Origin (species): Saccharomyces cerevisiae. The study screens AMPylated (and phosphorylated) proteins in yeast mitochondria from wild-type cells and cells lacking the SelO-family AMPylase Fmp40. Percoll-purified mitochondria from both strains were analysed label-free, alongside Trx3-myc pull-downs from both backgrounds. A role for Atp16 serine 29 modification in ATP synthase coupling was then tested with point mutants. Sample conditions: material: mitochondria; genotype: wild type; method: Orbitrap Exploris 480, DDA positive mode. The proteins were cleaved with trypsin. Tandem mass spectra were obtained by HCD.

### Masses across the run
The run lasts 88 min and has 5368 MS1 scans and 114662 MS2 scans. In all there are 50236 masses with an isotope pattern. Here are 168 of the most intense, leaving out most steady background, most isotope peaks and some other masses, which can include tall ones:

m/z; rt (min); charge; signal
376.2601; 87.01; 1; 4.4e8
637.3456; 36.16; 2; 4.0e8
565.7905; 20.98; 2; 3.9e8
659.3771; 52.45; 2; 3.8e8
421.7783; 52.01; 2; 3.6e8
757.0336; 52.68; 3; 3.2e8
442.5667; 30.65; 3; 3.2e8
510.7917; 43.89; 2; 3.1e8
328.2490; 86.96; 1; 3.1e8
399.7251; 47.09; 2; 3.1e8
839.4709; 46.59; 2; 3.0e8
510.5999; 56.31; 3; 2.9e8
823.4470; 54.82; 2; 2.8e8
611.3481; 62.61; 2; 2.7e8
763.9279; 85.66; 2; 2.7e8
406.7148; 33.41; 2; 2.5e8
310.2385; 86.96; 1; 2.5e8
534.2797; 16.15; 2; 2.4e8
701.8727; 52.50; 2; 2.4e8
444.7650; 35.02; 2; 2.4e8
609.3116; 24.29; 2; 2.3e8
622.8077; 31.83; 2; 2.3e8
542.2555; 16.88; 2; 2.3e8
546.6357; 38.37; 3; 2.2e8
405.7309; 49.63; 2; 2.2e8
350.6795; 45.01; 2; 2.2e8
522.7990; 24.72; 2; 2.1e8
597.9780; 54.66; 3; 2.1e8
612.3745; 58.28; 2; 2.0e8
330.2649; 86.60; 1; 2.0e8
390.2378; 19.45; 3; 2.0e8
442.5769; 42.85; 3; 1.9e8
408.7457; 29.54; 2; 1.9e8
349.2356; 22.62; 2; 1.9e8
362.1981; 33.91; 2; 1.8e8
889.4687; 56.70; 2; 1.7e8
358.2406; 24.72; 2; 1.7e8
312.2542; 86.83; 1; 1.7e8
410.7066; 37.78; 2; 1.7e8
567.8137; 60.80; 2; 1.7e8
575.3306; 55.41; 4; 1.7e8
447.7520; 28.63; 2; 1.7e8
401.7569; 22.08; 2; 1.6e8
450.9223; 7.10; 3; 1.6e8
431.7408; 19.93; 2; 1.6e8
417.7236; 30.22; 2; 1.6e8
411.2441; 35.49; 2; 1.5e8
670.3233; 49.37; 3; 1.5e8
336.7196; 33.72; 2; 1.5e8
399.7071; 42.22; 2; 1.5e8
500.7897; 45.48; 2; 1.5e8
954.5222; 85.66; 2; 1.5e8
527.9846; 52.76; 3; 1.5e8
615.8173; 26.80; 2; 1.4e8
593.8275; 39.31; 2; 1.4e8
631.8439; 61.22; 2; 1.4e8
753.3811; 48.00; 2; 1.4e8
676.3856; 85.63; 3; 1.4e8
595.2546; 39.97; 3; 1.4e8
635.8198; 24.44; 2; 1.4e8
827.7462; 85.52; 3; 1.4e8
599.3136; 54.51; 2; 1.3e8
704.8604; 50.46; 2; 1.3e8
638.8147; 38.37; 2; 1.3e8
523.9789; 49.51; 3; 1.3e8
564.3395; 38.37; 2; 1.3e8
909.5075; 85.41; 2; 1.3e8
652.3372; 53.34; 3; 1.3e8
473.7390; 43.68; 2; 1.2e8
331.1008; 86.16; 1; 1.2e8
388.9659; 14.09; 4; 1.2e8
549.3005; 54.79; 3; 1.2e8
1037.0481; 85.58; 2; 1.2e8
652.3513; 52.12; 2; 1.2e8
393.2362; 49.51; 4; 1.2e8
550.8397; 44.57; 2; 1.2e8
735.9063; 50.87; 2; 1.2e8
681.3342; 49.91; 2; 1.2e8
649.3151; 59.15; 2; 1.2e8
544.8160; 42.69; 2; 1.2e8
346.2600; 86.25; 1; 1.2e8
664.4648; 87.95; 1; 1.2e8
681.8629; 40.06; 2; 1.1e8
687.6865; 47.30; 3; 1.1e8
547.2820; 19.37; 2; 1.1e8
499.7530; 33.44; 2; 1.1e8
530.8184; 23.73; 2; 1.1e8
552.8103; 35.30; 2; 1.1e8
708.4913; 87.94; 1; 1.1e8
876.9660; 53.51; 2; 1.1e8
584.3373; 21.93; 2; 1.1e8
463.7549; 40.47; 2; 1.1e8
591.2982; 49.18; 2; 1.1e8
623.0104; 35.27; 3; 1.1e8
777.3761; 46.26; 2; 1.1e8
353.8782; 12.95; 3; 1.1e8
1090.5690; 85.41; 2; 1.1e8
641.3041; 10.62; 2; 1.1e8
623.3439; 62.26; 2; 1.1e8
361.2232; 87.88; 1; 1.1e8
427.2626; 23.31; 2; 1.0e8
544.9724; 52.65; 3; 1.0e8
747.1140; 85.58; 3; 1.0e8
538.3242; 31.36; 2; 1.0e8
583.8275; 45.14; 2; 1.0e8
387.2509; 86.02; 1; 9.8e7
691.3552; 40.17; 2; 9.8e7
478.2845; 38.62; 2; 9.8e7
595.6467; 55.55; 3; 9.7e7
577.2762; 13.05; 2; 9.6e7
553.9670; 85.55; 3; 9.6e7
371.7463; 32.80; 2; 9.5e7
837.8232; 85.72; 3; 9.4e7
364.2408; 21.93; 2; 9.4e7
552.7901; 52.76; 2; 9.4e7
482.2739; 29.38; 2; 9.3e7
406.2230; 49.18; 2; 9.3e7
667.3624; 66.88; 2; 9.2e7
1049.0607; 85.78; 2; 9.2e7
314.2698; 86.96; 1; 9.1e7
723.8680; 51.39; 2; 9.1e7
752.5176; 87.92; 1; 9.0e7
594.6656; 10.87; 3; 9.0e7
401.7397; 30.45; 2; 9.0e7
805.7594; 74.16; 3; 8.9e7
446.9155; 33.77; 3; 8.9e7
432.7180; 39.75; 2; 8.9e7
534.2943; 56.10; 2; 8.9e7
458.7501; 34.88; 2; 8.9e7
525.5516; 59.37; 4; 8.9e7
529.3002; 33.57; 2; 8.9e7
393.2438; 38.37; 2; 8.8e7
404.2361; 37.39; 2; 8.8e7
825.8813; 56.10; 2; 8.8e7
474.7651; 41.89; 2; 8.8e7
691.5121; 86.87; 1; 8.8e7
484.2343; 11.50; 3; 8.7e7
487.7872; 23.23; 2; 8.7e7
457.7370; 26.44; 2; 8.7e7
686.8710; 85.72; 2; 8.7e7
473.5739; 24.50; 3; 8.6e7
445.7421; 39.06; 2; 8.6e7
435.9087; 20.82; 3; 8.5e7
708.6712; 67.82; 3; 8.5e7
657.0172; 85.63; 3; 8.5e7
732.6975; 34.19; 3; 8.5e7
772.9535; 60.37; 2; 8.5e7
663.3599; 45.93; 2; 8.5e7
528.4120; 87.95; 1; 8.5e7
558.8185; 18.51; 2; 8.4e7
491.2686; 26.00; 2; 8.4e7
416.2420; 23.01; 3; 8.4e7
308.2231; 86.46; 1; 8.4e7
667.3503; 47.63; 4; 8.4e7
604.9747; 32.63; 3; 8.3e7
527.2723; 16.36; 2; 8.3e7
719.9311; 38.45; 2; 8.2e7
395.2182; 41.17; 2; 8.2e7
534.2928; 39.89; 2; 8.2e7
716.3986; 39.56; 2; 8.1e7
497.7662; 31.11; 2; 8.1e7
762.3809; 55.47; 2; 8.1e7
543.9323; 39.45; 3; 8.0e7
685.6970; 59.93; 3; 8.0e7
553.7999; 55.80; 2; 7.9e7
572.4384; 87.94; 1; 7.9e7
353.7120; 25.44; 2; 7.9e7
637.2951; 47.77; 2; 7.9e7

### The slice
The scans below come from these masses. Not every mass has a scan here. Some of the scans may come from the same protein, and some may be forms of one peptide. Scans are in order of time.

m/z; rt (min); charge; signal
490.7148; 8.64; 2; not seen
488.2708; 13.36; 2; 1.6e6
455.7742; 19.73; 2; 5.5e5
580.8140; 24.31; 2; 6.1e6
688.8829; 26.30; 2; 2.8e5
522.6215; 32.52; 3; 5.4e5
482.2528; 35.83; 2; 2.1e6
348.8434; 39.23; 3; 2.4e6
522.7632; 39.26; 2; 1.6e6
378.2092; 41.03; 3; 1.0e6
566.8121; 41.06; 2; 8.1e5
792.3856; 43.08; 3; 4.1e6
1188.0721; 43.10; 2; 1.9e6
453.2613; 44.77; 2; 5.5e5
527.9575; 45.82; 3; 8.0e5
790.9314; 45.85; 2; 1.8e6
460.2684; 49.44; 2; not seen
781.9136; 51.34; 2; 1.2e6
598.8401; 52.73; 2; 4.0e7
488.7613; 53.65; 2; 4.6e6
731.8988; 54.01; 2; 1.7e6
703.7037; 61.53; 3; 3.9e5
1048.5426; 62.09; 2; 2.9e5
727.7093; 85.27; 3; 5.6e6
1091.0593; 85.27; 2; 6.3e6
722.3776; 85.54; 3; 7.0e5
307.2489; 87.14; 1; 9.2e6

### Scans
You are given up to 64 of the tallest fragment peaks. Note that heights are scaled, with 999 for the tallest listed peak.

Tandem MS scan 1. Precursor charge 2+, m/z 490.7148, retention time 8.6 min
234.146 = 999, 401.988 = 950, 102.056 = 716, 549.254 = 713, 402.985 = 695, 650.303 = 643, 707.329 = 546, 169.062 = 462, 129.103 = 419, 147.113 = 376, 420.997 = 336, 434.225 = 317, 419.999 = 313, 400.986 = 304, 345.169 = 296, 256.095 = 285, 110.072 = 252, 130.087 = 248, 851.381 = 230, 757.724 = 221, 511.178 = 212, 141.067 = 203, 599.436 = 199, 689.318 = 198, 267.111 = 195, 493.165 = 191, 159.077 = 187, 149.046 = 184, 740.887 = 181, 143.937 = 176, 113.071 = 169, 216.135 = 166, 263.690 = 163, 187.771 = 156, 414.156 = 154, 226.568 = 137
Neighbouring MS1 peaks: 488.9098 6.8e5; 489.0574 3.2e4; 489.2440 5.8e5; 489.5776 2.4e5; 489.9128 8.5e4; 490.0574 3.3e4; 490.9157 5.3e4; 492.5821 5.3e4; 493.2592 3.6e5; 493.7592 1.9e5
Match: EGSGTDAESK
Probability correct: 99%
Peaks accounted for: {"102.056": "a(1)", "129.103": "y(1)-H2O", "130.087": "y(1)-NH3", "147.113": "y(1)", "159.077": "a(2)", "169.062": "b(2)-H2O", "216.135": "y(2)-H2O", "234.146": "y(2)", "256.095": "b(3)-H2O", "434.225": "y(4)", "549.254": "y(5)", "650.303": "y(6)", "689.318": "y(7)-H2O", "707.329": "y(7)", "851.381": "y(9)"}

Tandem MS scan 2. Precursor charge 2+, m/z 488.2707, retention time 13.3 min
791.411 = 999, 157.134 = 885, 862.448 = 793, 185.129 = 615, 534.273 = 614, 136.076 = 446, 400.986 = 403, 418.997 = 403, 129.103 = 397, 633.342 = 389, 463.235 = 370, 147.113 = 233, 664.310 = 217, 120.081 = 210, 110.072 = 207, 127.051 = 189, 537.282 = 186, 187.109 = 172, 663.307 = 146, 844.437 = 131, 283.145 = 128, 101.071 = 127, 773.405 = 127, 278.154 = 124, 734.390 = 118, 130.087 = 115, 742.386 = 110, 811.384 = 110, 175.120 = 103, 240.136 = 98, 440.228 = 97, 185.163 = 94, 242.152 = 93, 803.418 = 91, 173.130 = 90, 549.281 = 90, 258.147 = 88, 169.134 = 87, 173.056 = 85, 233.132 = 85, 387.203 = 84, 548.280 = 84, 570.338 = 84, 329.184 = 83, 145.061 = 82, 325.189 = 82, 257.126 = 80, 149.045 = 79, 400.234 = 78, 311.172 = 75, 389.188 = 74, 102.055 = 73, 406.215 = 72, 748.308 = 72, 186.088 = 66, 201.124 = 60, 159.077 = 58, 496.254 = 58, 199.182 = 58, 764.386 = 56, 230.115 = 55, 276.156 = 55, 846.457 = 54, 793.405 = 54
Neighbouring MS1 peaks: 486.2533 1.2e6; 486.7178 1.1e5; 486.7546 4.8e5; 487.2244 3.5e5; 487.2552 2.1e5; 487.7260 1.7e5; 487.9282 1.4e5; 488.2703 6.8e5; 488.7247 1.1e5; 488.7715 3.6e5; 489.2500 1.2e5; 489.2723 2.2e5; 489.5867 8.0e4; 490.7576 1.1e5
Match: IAGTVAGQMK
Probability correct: 99%
Peaks accounted for: {"101.071": "Imm-Q", "129.103": "y(1)-H2O", "130.087": "y(1)-NH3", "147.113": "y(1)", "157.134": "a(2)", "159.077": "internal GT", "173.130": "internal TV-CO", "185.129": "b(2)", "186.088": "internal GQ", "201.124": "internal TV", "230.115": "internal AGT", "240.136": "internal GTV-H2O", "242.152": "b(3)", "257.126": "internal AGQ", "258.147": "internal GTV", "278.154": "y(2)", "325.189": "b(4)-H2O", "329.184": "internal AGTV", "387.203": "y(8)-H2O²⁺", "389.188": "y(3)-NH3", "406.215": "y(3)", "463.235": "y(4)", "534.273": "y(5)", "633.342": "y(6)", "734.390": "y(7)", "773.405": "y(8)-H2O", "791.411": "y(8)", "844.437": "y(9)-H2O", "862.448": "y(9)"}

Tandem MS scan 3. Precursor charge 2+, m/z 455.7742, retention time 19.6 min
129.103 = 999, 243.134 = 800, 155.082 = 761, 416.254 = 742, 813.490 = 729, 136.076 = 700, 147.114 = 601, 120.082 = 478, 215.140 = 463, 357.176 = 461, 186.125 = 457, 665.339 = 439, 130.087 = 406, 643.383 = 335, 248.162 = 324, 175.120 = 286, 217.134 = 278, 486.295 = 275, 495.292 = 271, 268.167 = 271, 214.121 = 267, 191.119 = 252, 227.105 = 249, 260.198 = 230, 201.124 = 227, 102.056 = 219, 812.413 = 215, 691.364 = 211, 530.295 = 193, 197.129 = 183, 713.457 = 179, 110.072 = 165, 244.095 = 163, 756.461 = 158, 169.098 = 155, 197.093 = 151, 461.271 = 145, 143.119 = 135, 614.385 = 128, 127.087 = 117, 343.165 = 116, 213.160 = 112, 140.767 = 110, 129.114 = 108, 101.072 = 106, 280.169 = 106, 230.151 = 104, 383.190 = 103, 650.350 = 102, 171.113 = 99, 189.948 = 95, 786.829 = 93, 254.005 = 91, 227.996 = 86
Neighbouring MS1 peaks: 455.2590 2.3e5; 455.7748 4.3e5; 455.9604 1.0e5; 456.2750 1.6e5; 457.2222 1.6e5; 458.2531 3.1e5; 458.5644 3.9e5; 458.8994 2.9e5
Match: PGIINPATK
Probability correct: 99%
Peaks accounted for: {"127.087": "a(2)", "129.103": "y(1)-H2O", "130.087": "y(1)-NH3", "147.114": "y(1)", "155.082": "b(2)", "230.151": "y(2)-H2O", "248.162": "y(2)", "268.167": "b(3)", "416.254": "y(4)", "495.292": "b(5)", "530.295": "y(5)", "643.383": "y(6)", "756.461": "y(7)", "813.490": "y(8)"}

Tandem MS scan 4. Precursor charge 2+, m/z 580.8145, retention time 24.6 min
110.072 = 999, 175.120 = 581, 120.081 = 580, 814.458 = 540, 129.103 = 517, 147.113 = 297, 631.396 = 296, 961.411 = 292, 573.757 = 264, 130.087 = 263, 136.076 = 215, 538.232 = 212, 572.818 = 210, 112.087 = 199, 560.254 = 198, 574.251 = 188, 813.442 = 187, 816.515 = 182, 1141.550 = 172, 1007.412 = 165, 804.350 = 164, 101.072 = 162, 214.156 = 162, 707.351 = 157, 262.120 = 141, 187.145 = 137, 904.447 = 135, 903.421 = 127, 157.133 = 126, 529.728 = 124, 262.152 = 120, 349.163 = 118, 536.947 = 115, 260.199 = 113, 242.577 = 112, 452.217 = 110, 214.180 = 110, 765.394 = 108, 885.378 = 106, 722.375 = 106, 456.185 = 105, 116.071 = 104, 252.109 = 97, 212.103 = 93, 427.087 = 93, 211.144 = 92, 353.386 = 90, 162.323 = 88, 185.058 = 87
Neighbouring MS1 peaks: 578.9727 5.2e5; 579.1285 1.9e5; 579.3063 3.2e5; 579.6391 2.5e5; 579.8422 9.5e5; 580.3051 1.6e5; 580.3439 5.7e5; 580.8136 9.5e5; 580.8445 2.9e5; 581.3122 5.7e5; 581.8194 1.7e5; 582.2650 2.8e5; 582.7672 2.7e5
Match: none found

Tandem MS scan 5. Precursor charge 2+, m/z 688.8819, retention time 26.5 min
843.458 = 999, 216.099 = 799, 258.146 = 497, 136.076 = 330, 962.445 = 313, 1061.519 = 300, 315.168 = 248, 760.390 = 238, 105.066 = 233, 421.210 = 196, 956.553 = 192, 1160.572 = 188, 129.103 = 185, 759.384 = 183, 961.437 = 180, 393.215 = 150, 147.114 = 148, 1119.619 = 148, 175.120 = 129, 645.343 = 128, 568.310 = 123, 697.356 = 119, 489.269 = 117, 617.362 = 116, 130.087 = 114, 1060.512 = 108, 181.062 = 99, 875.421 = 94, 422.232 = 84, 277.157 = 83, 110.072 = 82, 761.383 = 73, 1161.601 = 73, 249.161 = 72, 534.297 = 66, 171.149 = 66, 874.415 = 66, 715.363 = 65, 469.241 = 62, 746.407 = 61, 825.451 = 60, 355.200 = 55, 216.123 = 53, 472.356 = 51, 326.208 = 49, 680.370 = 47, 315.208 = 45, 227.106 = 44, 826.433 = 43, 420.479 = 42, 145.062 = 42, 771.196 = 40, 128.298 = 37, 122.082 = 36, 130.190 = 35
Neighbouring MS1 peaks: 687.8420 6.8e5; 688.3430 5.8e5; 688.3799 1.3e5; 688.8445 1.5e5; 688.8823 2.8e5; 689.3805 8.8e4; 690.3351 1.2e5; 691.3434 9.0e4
Match: YGLSLPENKISR
Probability correct: 99%
Peaks accounted for: {"136.076": "Imm-Y", "175.120": "y(1)", "258.146": "internal GLS", "421.210": "b(4)", "422.232": "y(7)²⁺", "469.241": "internal PENK", "534.297": "b(5)", "617.362": "y(5)", "680.370": "parent-NH3²⁺", "746.407": "y(6)", "760.390": "b(7)", "825.451": "y(7)-H2O", "826.433": "y(7)-NH3", "843.458": "y(7)", "874.415": "b(8)", "956.553": "y(8)"}

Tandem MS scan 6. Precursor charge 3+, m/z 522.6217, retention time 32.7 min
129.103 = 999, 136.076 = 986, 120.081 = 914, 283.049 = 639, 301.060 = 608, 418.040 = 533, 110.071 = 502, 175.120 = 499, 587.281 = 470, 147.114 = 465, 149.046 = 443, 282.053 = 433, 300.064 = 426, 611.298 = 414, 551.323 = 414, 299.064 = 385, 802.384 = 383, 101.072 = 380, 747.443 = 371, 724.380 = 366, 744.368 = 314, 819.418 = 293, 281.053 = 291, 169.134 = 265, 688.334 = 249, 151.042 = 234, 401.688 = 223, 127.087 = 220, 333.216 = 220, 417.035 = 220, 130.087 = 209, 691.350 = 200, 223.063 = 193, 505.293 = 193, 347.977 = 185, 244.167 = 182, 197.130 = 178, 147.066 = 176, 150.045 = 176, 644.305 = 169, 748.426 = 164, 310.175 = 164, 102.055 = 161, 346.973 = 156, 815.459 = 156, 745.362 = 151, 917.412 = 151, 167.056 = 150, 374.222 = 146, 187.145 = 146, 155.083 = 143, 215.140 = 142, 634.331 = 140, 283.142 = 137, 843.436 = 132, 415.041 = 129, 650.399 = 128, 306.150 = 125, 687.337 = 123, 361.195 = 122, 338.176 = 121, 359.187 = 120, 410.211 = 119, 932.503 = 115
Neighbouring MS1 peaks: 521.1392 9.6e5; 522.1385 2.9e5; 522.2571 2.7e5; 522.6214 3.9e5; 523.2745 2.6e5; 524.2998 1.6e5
Match: [Delta:H(2)C(2)]-AGQTHLGQPVFASVK
Probability correct: 80%
Alternative assignments: other, probability 20%
Peaks accounted for: {"101.072": "Imm-Q", "110.071": "Imm-H", "120.081": "Imm-F", "127.087": "a(2)", "129.103": "y(1)-H2O", "130.087": "y(1)-NH3", "147.114": "y(1)", "155.083": "b(2)", "283.142": "b(3)", "306.150": "internal FAS", "333.216": "y(3)", "374.222": "y(7)²⁺", "410.211": "b(8)²⁺", "551.323": "y(5)", "634.331": "b(6)", "650.399": "y(6)", "691.350": "b(7)", "747.443": "y(7)", "802.384": "b(8)-NH3", "819.418": "b(8)"}

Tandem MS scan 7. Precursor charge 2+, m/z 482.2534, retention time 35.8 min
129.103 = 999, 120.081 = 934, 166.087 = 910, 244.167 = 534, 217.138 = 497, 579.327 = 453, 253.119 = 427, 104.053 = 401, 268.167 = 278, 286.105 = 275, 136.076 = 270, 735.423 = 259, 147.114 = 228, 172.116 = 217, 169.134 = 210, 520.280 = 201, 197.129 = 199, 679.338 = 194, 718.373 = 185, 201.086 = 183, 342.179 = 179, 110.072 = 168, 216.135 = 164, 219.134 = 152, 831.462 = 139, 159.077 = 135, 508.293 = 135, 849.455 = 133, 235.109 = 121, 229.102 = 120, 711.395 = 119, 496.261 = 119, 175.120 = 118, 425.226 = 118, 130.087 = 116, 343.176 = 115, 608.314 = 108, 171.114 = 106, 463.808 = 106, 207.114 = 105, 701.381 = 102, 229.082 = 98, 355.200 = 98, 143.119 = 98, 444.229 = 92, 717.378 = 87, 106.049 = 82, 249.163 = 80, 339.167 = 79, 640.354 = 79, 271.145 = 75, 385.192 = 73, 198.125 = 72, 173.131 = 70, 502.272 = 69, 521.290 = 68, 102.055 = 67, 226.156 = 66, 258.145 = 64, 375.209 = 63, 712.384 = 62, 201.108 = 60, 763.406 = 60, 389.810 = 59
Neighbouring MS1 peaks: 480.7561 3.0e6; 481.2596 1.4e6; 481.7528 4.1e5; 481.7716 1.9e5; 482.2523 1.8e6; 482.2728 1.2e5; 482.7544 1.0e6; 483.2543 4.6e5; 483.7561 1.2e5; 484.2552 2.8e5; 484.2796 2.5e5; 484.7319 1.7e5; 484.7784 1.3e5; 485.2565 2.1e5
Match: SKPMPVASF
Probability correct: 98%
Peaks accounted for: {"104.053": "Imm-M", "120.081": "Imm-F", "166.087": "y(1)", "198.125": "b(2)-H2O", "216.135": "b(2)", "235.109": "y(2)-H2O", "253.119": "y(2)", "258.145": "internal VAS", "268.167": "internal PVA", "271.145": "b(5)²⁺", "355.200": "internal PVAS", "425.226": "internal PMPV", "444.229": "b(4)", "496.261": "internal PMPVA", "502.272": "y(5)-H2O", "520.280": "y(5)", "640.354": "b(6)", "711.395": "b(7)"}

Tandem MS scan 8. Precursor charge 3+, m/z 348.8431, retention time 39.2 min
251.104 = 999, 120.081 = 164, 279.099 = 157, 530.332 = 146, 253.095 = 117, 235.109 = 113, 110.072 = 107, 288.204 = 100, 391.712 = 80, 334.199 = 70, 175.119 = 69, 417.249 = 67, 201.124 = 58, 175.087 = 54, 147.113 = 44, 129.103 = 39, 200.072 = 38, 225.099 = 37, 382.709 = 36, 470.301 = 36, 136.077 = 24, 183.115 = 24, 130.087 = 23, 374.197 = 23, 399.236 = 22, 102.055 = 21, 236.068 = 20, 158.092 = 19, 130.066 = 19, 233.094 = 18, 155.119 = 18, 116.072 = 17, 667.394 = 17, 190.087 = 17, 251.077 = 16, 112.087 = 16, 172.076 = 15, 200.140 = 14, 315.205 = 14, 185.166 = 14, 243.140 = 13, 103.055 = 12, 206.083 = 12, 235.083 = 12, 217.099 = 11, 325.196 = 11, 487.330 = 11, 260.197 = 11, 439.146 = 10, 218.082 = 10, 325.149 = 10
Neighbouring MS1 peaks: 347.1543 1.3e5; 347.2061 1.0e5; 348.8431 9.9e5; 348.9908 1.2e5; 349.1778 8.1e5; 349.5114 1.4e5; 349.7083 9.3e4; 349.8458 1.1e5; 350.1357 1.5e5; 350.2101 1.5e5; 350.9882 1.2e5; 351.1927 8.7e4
Match: DFDHLELR
Probability correct: 99%
Peaks accounted for: {"102.055": "Imm-E", "110.072": "Imm-H", "112.087": "Imm-R-NH3", "120.081": "Imm-F", "158.092": "y(1)-NH3", "175.119": "y(1)", "235.109": "a(2)", "288.204": "y(2)", "325.196": "y(5)-H2O²⁺", "334.199": "y(5)²⁺", "382.709": "y(6)-H2O²⁺", "391.712": "y(6)²⁺", "399.236": "y(3)-H2O", "417.249": "y(3)", "530.332": "y(4)", "667.394": "y(5)"}

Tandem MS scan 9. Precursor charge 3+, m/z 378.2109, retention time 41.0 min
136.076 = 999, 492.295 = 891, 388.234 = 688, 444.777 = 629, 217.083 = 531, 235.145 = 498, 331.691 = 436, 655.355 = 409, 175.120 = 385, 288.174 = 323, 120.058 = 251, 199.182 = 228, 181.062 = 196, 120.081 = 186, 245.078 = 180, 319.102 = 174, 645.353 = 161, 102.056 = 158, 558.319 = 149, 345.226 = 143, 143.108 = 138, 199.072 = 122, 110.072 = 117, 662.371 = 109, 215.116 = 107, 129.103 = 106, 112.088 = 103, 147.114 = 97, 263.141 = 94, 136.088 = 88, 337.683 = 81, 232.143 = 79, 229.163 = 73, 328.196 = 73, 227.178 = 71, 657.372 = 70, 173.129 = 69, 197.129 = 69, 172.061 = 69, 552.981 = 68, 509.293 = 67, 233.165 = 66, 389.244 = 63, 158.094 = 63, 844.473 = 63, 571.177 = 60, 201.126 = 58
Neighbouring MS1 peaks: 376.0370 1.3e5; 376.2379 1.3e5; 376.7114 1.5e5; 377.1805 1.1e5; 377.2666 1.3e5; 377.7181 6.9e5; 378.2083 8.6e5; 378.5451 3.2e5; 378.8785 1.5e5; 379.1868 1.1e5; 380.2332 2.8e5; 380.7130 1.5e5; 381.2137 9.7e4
Match: DELLSPFRR
Probability correct: 99%
Peaks accounted for: {"102.056": "Imm-E", "112.088": "Imm-R-NH3", "120.081": "Imm-F", "158.094": "y(1)-NH3", "175.120": "y(1)", "217.083": "a(2)", "245.078": "b(2)", "288.174": "y(4)²⁺", "331.691": "y(5)²⁺", "388.234": "y(6)²⁺", "444.777": "y(7)²⁺", "509.293": "y(8)²⁺", "558.319": "y(4)-NH3", "645.353": "y(5)-NH3", "662.371": "y(5)"}

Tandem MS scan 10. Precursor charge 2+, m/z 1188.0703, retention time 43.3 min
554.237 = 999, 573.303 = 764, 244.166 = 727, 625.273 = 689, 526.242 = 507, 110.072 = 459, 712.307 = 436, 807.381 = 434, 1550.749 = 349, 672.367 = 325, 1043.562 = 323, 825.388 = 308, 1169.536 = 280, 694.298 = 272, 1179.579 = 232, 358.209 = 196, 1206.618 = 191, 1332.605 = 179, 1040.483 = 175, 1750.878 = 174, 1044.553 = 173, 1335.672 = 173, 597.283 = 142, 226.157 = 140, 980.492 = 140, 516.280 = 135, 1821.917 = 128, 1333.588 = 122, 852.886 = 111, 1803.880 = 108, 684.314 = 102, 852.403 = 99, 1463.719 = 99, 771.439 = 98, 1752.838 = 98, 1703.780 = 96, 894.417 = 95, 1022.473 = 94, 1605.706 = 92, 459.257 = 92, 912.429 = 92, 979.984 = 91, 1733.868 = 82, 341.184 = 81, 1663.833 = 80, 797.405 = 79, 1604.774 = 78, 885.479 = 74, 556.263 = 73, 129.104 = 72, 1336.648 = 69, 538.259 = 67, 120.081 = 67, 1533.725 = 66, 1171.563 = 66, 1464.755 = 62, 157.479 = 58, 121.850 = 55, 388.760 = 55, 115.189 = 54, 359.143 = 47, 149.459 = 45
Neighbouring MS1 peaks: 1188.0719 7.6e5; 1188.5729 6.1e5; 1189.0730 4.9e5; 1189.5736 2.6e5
Match: [Gln->pyro-Glu]-QGTFHASISQEYGTNVVGGTNPK
Probability correct: 99%
Peaks accounted for: {"110.072": "Imm-H", "120.081": "Imm-F", "129.104": "y(1)-H2O", "226.157": "y(2)-H2O", "244.166": "y(2)", "341.184": "y(3)-NH3", "358.209": "y(3)", "459.257": "y(4)", "516.280": "y(5)", "526.242": "a(5)", "554.237": "b(5)", "573.303": "y(6)", "597.283": "a(6)", "625.273": "b(6)", "672.367": "y(7)", "684.314": "a(7)", "694.298": "b(7)-H2O", "712.307": "b(7)", "771.439": "y(8)", "807.381": "b(8)-H2O", "825.388": "b(8)", "852.403": "b(16)²⁺", "885.479": "y(9)", "894.417": "b(9)-H2O", "912.429": "b(9)", "979.984": "y(19)²⁺", "980.492": "y(19)²⁺ isotope", "1022.473": "b(10)-H2O", "1040.483": "b(10)", "1043.562": "y(11)", "1169.536": "b(11)", "1206.618": "y(12)", "1332.605": "b(12)", "1335.672": "y(13)", "1463.719": "y(14)", "1533.725": "y(15)-NH3", "1550.749": "y(15)", "1663.833": "y(16)", "1703.780": "b(16)", "1750.878": "y(17)", "1803.880": "y(18)-H2O", "1821.917": "y(18)"}

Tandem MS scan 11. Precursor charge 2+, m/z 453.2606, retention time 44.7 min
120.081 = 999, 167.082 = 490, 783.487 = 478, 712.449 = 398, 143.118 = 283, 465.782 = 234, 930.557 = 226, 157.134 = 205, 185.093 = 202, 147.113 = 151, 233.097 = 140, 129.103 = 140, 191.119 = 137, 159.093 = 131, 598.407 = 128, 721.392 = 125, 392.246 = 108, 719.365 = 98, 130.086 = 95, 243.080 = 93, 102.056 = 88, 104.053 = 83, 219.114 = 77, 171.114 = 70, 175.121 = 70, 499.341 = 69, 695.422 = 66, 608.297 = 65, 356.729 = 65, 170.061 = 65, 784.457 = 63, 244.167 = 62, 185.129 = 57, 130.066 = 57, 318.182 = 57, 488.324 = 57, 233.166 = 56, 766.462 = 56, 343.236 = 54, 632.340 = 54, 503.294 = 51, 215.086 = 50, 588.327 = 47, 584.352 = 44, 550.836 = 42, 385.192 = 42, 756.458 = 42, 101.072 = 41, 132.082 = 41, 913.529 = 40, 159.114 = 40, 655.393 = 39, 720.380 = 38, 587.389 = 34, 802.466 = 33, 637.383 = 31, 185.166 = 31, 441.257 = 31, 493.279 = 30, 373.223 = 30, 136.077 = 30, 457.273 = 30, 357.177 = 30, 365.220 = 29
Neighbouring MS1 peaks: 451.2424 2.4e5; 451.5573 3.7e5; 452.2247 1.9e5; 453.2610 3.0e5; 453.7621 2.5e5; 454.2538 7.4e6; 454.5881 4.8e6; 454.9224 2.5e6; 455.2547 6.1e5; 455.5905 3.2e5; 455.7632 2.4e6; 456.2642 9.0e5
Match: ALLDQFAK
Probability correct: 75%
Alternative assignments: other, probability 25%
Peaks accounted for: {"101.072": "Imm-Q", "120.081": "Imm-F", "129.103": "y(1)-H2O", "130.086": "y(1)-NH3", "147.113": "y(1)", "157.134": "a(2)", "185.129": "b(2)", "357.177": "internal LDQ", "365.220": "y(3)", "493.279": "y(4)", "721.392": "y(6)"}

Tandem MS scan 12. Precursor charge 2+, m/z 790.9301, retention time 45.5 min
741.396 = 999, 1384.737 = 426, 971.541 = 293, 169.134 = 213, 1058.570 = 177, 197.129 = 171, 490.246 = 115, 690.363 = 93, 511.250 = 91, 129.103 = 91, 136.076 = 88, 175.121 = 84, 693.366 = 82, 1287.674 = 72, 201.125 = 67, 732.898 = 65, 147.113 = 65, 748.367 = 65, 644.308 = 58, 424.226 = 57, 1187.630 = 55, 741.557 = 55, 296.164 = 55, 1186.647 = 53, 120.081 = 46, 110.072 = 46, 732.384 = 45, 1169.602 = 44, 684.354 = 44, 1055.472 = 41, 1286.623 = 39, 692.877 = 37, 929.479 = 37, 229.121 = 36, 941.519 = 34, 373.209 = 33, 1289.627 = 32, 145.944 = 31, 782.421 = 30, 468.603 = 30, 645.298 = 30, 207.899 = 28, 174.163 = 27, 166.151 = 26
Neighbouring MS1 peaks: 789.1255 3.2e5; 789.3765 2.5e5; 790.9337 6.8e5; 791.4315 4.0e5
Match: VPPTQSPALSIPMSR
Probability correct: 99%
Peaks accounted for: {"169.134": "a(2)", "175.121": "y(1)", "197.129": "b(2)", "201.125": "internal LS", "296.164": "internal PPT", "490.246": "y(4)", "511.250": "internal PPTQS", "684.354": "y(13)-NH3²⁺", "690.363": "y(6)", "692.877": "y(13)²⁺", "732.384": "y(14)-H2O²⁺", "741.396": "y(14)²⁺", "782.421": "parent-NH3²⁺", "971.541": "y(9)", "1058.570": "y(10)", "1169.602": "y(11)-NH3", "1287.674": "y(12)", "1384.737": "y(13)"}

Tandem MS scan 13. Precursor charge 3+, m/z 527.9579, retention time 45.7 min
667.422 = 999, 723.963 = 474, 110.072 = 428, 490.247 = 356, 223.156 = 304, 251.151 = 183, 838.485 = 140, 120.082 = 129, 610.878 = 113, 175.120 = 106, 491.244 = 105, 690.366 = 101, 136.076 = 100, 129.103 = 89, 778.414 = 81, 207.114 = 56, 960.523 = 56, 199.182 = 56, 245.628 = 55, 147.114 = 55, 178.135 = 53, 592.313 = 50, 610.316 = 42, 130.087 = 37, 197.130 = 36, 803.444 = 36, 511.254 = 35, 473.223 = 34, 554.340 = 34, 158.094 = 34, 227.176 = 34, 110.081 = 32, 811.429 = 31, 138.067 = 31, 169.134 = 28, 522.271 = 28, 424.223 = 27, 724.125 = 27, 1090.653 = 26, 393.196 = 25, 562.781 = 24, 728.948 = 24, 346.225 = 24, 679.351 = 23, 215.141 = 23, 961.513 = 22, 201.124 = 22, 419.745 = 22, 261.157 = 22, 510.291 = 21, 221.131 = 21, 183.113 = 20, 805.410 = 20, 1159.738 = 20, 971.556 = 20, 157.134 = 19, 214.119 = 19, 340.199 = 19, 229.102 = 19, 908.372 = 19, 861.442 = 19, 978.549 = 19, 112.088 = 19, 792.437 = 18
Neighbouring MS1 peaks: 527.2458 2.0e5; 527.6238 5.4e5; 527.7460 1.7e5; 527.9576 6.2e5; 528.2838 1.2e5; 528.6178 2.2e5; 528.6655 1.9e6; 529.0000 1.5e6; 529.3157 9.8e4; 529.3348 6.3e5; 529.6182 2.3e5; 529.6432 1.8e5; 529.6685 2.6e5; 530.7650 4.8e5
Match: VPPTQSPALSIPMSR as its M+1 isotope
Probability correct: 99%
Peaks accounted for: {"112.088": "Imm-R-NH3", "158.094": "y(1)-NH3", "169.134": "a(2)", "175.120": "y(1)", "197.130": "b(2)", "245.628": "y(4)²⁺", "393.196": "y(3)", "424.223": "internal PPTQ", "473.223": "y(4)-NH3", "490.247": "y(4)", "511.254": "internal PPTQS", "592.313": "b(6)-H2O", "610.316": "b(6)", "690.366": "y(6)", "778.414": "b(8)", "803.444": "y(7)", "960.523": "b(10)-H2O", "961.513": "b(10)-NH3", "971.556": "y(9)", "978.549": "b(10)"}

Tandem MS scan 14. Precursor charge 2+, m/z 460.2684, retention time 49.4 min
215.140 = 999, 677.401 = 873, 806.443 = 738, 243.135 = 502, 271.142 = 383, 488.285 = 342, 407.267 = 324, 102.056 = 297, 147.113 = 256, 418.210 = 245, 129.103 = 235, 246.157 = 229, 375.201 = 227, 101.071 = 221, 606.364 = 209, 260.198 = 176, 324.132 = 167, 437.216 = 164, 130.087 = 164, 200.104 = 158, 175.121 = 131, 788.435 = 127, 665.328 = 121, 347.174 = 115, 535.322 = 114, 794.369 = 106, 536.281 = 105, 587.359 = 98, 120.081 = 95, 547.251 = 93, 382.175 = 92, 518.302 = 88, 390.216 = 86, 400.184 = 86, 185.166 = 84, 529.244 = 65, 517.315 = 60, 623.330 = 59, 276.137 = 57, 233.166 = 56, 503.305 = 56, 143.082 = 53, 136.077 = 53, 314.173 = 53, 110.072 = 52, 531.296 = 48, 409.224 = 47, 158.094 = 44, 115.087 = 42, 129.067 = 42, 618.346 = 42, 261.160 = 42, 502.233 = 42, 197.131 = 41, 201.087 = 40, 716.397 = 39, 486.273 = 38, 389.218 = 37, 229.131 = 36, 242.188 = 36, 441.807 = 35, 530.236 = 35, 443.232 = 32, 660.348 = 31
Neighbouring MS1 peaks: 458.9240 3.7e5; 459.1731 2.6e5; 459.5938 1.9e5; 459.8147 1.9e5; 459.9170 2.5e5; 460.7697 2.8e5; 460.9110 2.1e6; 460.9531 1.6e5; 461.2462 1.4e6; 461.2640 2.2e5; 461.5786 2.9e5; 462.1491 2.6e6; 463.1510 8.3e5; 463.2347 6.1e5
Match: IEAAQFLK
Probability correct: 99%
Peaks accounted for: {"101.071": "Imm-Q", "102.056": "Imm-E", "115.087": "internal AA-CO", "120.081": "Imm-F", "129.103": "y(1)-H2O", "130.087": "y(1)-NH3", "143.082": "internal AA", "147.113": "y(1)", "200.104": "internal AQ", "201.087": "internal EA", "215.140": "a(2)", "233.166": "internal FL-CO", "242.188": "y(2)-H2O", "243.135": "b(2)", "260.198": "y(2)", "261.160": "internal FL", "271.142": "internal AAQ", "276.137": "internal QF", "314.173": "b(3)", "347.174": "internal AQF", "389.218": "internal QFL", "400.184": "internal EAAQ", "407.267": "y(3)", "418.210": "internal AAQF", "517.315": "y(4)-H2O", "518.302": "y(4)-NH3", "535.322": "y(4)", "606.364": "y(5)", "677.401": "y(6)", "788.435": "y(7)-H2O", "806.443": "y(7)"}

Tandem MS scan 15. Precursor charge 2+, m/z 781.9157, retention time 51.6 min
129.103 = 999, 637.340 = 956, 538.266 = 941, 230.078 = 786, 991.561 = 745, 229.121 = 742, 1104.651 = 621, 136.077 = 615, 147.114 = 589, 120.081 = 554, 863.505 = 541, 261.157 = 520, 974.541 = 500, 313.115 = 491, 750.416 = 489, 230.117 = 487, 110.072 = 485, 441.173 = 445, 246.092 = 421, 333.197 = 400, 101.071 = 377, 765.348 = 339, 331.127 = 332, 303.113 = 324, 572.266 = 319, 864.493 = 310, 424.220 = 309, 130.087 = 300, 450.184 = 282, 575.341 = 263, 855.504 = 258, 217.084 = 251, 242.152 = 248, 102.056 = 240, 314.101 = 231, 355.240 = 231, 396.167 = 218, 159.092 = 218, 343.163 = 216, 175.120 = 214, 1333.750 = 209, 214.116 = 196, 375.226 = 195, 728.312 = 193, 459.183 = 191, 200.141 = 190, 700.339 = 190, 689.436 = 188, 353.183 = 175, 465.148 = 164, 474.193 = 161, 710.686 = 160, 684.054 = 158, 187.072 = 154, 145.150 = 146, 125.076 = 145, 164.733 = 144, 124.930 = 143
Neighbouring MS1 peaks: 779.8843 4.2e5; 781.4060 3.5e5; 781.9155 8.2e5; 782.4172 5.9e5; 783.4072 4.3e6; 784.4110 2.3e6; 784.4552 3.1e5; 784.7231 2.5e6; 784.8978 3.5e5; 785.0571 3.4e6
Match: NDTQLQLIVNYNK
Probability correct: 99%
Peaks accounted for: {"101.071": "Imm-Q", "129.103": "y(1)-H2O", "130.087": "y(1)-NH3", "136.077": "Imm-Y", "147.114": "y(1)", "217.084": "internal DT", "230.078": "b(2)", "242.152": "internal QL", "261.157": "y(2)", "313.115": "b(3)-H2O", "314.101": "b(3)-NH3", "331.127": "b(3)", "424.220": "y(3)", "441.173": "b(4)-H2O", "459.183": "b(4)", "538.266": "y(4)", "572.266": "b(5)", "637.340": "y(5)", "700.339": "b(6)", "750.416": "y(6)", "863.505": "y(7)", "974.541": "y(8)-NH3", "991.561": "y(8)", "1104.651": "y(9)", "1333.750": "y(11)"}

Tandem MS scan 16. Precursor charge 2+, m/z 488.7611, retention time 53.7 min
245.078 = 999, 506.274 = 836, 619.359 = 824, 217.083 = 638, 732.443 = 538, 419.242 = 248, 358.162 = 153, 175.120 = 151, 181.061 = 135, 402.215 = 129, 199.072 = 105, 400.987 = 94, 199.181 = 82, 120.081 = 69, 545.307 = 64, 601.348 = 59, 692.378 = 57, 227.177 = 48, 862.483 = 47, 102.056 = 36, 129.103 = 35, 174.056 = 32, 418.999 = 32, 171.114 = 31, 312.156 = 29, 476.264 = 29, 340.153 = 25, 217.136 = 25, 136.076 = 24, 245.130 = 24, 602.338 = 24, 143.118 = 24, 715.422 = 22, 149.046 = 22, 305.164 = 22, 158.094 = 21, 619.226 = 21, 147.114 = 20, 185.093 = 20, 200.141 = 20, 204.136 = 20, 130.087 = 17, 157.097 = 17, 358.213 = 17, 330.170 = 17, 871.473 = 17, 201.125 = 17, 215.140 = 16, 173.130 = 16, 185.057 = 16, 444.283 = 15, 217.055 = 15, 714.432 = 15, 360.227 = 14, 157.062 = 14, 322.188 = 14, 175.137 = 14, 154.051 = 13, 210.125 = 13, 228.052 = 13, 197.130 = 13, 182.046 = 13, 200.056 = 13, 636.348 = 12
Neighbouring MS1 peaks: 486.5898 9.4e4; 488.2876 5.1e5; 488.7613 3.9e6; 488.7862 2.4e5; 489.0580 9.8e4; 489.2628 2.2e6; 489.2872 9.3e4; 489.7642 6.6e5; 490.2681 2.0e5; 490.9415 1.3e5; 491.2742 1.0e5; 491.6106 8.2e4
Against scan 9, the neutral mass is about 156.10 Da lighter. Recurring here: scan 9's b(2) and y(1). Moved by the same mass: that scan's y(5) to 506.274 (y(4) here).
Match: DELLSPFR
Probability correct: 99%
Peaks accounted for: {"102.056": "Imm-E", "120.081": "Imm-F", "157.097": "internal SP-CO", "158.094": "y(1)-NH3", "173.130": "internal LS-CO", "175.120": "y(1)", "185.093": "internal SP", "199.181": "internal LL-CO", "201.125": "internal LS", "217.083": "a(2)", "227.177": "internal LL", "245.078": "b(2)", "245.130": "y(4)-NH3²⁺", "305.164": "y(2)-NH3", "322.188": "y(2)", "330.170": "a(3)", "340.153": "b(3)-H2O", "358.162": "b(3)", "358.213": "y(6)-NH3²⁺", "402.215": "y(3)-NH3", "419.242": "y(3)", "506.274": "y(4)", "601.348": "y(5)-H2O", "602.338": "y(5)-NH3", "619.359": "y(5)", "714.432": "y(6)-H2O", "715.422": "y(6)-NH3", "732.443": "y(6)"}

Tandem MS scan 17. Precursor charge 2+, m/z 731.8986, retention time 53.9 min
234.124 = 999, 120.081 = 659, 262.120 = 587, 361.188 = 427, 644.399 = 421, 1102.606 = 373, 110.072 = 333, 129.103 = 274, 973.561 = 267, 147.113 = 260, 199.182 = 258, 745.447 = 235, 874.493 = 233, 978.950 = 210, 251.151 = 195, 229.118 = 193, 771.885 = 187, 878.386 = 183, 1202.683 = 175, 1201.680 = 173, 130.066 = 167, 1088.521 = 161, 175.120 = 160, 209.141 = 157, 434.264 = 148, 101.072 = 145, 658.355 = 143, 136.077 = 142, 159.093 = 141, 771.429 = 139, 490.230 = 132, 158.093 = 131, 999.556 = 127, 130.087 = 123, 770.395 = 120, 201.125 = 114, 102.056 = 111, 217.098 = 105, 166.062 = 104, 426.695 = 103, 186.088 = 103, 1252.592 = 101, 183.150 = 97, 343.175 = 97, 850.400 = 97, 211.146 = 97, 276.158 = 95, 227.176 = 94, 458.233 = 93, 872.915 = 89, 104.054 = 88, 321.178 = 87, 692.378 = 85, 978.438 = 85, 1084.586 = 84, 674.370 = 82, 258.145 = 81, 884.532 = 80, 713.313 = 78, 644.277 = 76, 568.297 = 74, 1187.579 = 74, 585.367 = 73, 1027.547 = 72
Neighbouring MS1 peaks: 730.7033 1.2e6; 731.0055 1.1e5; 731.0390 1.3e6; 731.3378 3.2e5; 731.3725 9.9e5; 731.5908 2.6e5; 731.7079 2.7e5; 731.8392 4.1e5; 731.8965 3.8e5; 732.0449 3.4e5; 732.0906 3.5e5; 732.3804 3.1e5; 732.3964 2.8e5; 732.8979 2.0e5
Match: NFVEVETPILSSK
Probability correct: 99%
Peaks accounted for: {"102.056": "Imm-E", "120.081": "Imm-F", "129.103": "y(1)-H2O", "130.087": "y(1)-NH3", "147.113": "y(1)", "183.150": "internal PI-CO", "199.182": "internal IL-CO", "201.125": "internal LS", "211.146": "internal PI", "227.176": "internal IL", "229.118": "internal VE", "234.124": "a(2)", "262.120": "b(2)", "321.178": "y(3)", "343.175": "b(3)-H2O", "361.188": "b(3)", "434.264": "y(4)", "490.230": "b(4)", "644.399": "y(6)", "745.447": "y(7)", "874.493": "y(8)", "973.561": "y(9)", "1084.586": "y(10)-H2O", "1102.606": "y(10)", "1201.680": "y(11)", "1202.683": "y(11) isotope"}

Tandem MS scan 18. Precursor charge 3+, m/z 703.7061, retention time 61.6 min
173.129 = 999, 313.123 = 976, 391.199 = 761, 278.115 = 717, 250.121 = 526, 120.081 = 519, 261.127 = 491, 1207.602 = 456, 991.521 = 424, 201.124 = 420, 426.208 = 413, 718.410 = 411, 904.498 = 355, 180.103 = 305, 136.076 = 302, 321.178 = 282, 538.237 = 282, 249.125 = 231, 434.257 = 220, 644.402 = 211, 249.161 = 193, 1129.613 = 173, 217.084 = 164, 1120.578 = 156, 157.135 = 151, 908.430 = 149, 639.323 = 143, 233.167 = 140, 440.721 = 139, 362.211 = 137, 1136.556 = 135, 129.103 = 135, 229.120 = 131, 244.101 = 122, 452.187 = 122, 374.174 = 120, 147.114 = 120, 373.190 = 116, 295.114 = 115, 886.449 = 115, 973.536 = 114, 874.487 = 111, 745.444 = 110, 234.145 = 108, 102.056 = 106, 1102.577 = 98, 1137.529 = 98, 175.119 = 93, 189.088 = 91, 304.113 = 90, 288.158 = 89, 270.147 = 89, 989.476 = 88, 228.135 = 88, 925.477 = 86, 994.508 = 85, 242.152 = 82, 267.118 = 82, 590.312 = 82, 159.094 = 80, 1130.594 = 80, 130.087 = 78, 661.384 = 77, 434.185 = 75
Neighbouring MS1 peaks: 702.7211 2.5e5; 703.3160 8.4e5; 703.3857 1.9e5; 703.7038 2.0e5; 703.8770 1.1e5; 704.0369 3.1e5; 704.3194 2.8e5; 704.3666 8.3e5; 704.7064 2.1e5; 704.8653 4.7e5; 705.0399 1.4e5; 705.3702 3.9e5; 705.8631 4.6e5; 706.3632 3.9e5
Compared with scan 17, the neutral mass is about 646.31 Da heavier. The peaks in common include scan 17's y(1), y(3), y(4), y(6), y(7) and y(8). Moved by the same mass: that scan's b(2) to 908.430 (b(7) here), b(4) to 1136.556 (b(9) here).
Match: FLDDRNFVEVETPILSSK
Probability correct: 99%
Peaks accounted for: {"102.056": "Imm-E", "120.081": "Imm-F", "129.103": "y(1)-H2O", "130.087": "y(1)-NH3", "147.114": "y(1)", "233.167": "a(2)", "234.145": "y(2)", "321.178": "y(3)", "434.257": "y(4)", "644.402": "y(6)", "745.444": "y(7)", "874.487": "y(8)", "886.449": "b(15)-NH3²⁺", "908.430": "b(7)", "989.476": "b(8)-H2O", "1102.577": "y(10)", "1136.556": "b(9)"}

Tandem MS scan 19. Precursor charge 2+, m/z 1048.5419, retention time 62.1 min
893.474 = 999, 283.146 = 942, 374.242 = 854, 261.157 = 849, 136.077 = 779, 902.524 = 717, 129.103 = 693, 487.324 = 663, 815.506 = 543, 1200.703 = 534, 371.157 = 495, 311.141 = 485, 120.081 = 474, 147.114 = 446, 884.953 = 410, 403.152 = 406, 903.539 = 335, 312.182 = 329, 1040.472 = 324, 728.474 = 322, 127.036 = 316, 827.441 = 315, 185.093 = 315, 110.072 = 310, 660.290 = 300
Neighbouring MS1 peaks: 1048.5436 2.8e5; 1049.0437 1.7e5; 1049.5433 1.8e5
Match: YFPSADNTGQLSSLQILNK
Probability correct: 99%
Peaks accounted for: {"120.081": "Imm-F", "129.103": "y(1)-H2O", "136.077": "Imm-Y", "147.114": "y(1)", "185.093": "internal PS", "261.157": "y(2)", "283.146": "a(2)", "311.141": "b(2)", "371.157": "internal PSAD", "374.242": "y(3)", "487.324": "y(4)", "728.474": "y(6)", "815.506": "y(7)", "884.953": "y(17)-NH3²⁺", "893.474": "y(17)²⁺", "902.524": "y(8)", "1200.703": "y(11)"}

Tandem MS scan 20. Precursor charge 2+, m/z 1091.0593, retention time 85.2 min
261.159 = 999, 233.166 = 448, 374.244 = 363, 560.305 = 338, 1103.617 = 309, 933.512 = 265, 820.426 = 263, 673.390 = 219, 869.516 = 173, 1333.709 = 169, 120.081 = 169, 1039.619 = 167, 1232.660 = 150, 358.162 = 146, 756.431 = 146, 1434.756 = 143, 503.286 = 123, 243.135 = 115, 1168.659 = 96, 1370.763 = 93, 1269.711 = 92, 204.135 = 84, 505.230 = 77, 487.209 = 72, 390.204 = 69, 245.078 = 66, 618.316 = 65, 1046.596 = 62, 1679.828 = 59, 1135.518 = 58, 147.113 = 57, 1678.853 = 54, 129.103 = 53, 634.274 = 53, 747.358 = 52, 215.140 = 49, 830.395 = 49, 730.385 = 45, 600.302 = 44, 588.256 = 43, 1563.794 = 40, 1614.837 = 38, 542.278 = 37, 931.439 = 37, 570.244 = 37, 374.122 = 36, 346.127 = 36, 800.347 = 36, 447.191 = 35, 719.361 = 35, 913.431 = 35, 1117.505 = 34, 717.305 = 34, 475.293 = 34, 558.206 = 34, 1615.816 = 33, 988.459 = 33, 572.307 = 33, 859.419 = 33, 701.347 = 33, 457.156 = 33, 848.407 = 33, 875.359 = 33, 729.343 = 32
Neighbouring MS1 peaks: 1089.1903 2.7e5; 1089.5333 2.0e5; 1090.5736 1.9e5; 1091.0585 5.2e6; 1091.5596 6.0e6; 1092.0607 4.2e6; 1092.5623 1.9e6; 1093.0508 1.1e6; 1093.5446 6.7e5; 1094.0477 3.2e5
Match: LFLEDETTEGIIM[Oxidation]LGEIGGK
Probability correct: 98%
Peaks accounted for: {"120.081": "Imm-F", "129.103": "y(1)-H2O", "147.113": "y(1)", "204.135": "y(2)", "215.140": "internal LE-CO", "233.166": "a(2)", "243.135": "internal LE", "245.078": "internal ED", "261.159": "b(2)", "346.127": "internal DET", "358.162": "internal LED", "374.122": "internal EDE", "374.244": "b(3)", "390.204": "internal FLE", "447.191": "internal M[Oxidation]LGE", "475.293": "a(4)", "487.209": "internal LEDE", "503.286": "b(4)", "505.230": "internal FLED", "560.305": "y(6)", "600.302": "b(5)-H2O", "618.316": "b(5)", "673.390": "y(7)", "719.361": "a(6)", "729.343": "b(6)-H2O", "747.358": "b(6)", "756.431": "y(8)-CH4SO", "820.426": "y(8)", "830.395": "b(7)-H2O", "848.407": "b(7)", "869.516": "y(9)-CH4SO", "931.439": "b(8)-H2O", "933.512": "y(9)", "1039.619": "y(11)-CH4SO", "1046.596": "y(10)", "1103.617": "y(11)", "1117.505": "b(10)-H2O", "1135.518": "b(10)", "1168.659": "y(12)-CH4SO", "1232.660": "y(12)", "1269.711": "y(13)-CH4SO", "1333.709": "y(13)", "1370.763": "y(14)-CH4SO", "1434.756": "y(14)", "1563.794": "y(15)", "1614.837": "y(16)-CH4SO"}

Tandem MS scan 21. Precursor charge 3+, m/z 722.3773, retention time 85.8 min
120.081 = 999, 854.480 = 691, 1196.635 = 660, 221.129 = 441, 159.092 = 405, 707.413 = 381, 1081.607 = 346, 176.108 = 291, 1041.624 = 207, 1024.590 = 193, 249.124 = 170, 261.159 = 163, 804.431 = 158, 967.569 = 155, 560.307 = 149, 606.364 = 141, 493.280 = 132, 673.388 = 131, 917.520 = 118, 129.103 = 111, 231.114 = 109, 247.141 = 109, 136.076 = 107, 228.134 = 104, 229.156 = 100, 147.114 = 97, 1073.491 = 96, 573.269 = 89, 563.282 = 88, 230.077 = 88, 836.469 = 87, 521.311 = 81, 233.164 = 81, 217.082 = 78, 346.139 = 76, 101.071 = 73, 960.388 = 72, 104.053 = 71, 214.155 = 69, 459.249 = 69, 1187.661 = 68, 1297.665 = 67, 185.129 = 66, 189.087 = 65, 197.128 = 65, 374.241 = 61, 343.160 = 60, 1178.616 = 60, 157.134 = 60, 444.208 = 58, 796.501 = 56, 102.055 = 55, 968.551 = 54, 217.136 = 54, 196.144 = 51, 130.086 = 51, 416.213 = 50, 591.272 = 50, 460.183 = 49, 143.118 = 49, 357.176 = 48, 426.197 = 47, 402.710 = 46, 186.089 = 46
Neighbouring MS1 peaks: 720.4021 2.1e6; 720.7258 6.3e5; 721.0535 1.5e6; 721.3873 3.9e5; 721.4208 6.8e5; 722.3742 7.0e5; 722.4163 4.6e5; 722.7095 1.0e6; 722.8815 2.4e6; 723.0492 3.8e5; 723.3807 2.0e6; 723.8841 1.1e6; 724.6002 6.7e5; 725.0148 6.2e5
Relative to scan 20, the neutral mass is about 15.99 Da lighter. The peaks in common include that scan's b(2), b(3), y(1), y(6) and y(7). Shifted by that mass: scan 20's y(8) to 804.431, y(9) to 917.520.
Match: LFLEDETTEGIIMLGEIGGK
Probability correct: 90%
Peaks accounted for: {"102.055": "Imm-E", "104.053": "Imm-M", "120.081": "Imm-F", "129.103": "y(1)-H2O", "130.086": "y(1)-NH3", "147.114": "y(1)", "228.134": "internal IGG", "233.164": "a(2)", "261.159": "b(2)", "357.176": "internal GEIG", "374.241": "b(3)", "402.710": "y(8)²⁺", "560.307": "y(6)", "673.388": "y(7)", "804.431": "y(8)", "917.520": "y(9)"}

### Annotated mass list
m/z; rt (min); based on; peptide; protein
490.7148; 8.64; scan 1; EGSGTDAESK; LSC1
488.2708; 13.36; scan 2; IAGTVAGQMK; LSC1
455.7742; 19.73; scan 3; PGIINPATK; LSC1
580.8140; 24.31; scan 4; unknown; -
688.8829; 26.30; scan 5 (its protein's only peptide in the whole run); YGLSLPENKISR; EUC1 (rests on one peptide)
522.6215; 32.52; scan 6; [Delta:H(2)C(2)]-AGQTHLGQPVFASVK (uncertain); LSC1, if the peptide is right
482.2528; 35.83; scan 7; SKPMPVASF; LSC1
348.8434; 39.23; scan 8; DFDHLELR; MSK1
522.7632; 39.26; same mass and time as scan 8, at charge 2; DFDHLELR; MSK1
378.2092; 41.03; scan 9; DELLSPFRR; AIM19
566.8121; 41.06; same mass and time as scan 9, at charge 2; DELLSPFRR; AIM19
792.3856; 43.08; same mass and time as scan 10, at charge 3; [Gln->pyro-Glu]-QGTFHASISQEYGTNVVGGTNPK; LSC1
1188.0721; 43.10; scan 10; [Gln->pyro-Glu]-QGTFHASISQEYGTNVVGGTNPK; LSC1
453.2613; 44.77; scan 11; ALLDQFAK (uncertain); LSC1, if the peptide is right
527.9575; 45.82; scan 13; VPPTQSPALSIPMSR as its M+1 isotope; AIM19
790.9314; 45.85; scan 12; VPPTQSPALSIPMSR; AIM19
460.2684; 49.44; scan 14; IEAAQFLK; LSC1
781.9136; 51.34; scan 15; NDTQLQLIVNYNK; MSK1
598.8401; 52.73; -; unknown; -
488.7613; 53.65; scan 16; DELLSPFR; AIM19
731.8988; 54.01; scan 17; NFVEVETPILSSK; MSK1
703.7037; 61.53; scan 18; FLDDRNFVEVETPILSSK; MSK1
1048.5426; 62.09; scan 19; YFPSADNTGQLSSLQILNK; MSK1
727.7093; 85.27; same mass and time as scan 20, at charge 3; LFLEDETTEGIIM[Oxidation]LGEIGGK; LSC1
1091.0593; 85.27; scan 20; LFLEDETTEGIIM[Oxidation]LGEIGGK; LSC1
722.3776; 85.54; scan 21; LFLEDETTEGIIMLGEIGGK; LSC1
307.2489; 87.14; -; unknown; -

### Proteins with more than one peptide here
- Scans 1, 2, 3, 7, 10, 14, 20 and 21: 7 peptides of Succinate--CoA ligase [ADP-forming] subunit alpha, mitochondrial (LSC1, P53598). These scans cover residues 48-70, 154-162, 224-243, 246-253, 260-278 and 290-299 of its 329 residues. Scans 6 and 11 may belong here too.
- Scans 8, 15, 17, 18 and 19: 5 peptides of Lysine--tRNA ligase, mitochondrial (MSK1, P32048). These scans cover residues 131-143, 240-257, 272-279 and 418-436 of its 576 residues.
- Scans 9, 12, 13 and 16: 3 peptides of Altered inheritance of mitochondria protein 19, mitochondrial (AIM19, P40502). These scans cover residues 12-20 and 50-64 of its 157 residues.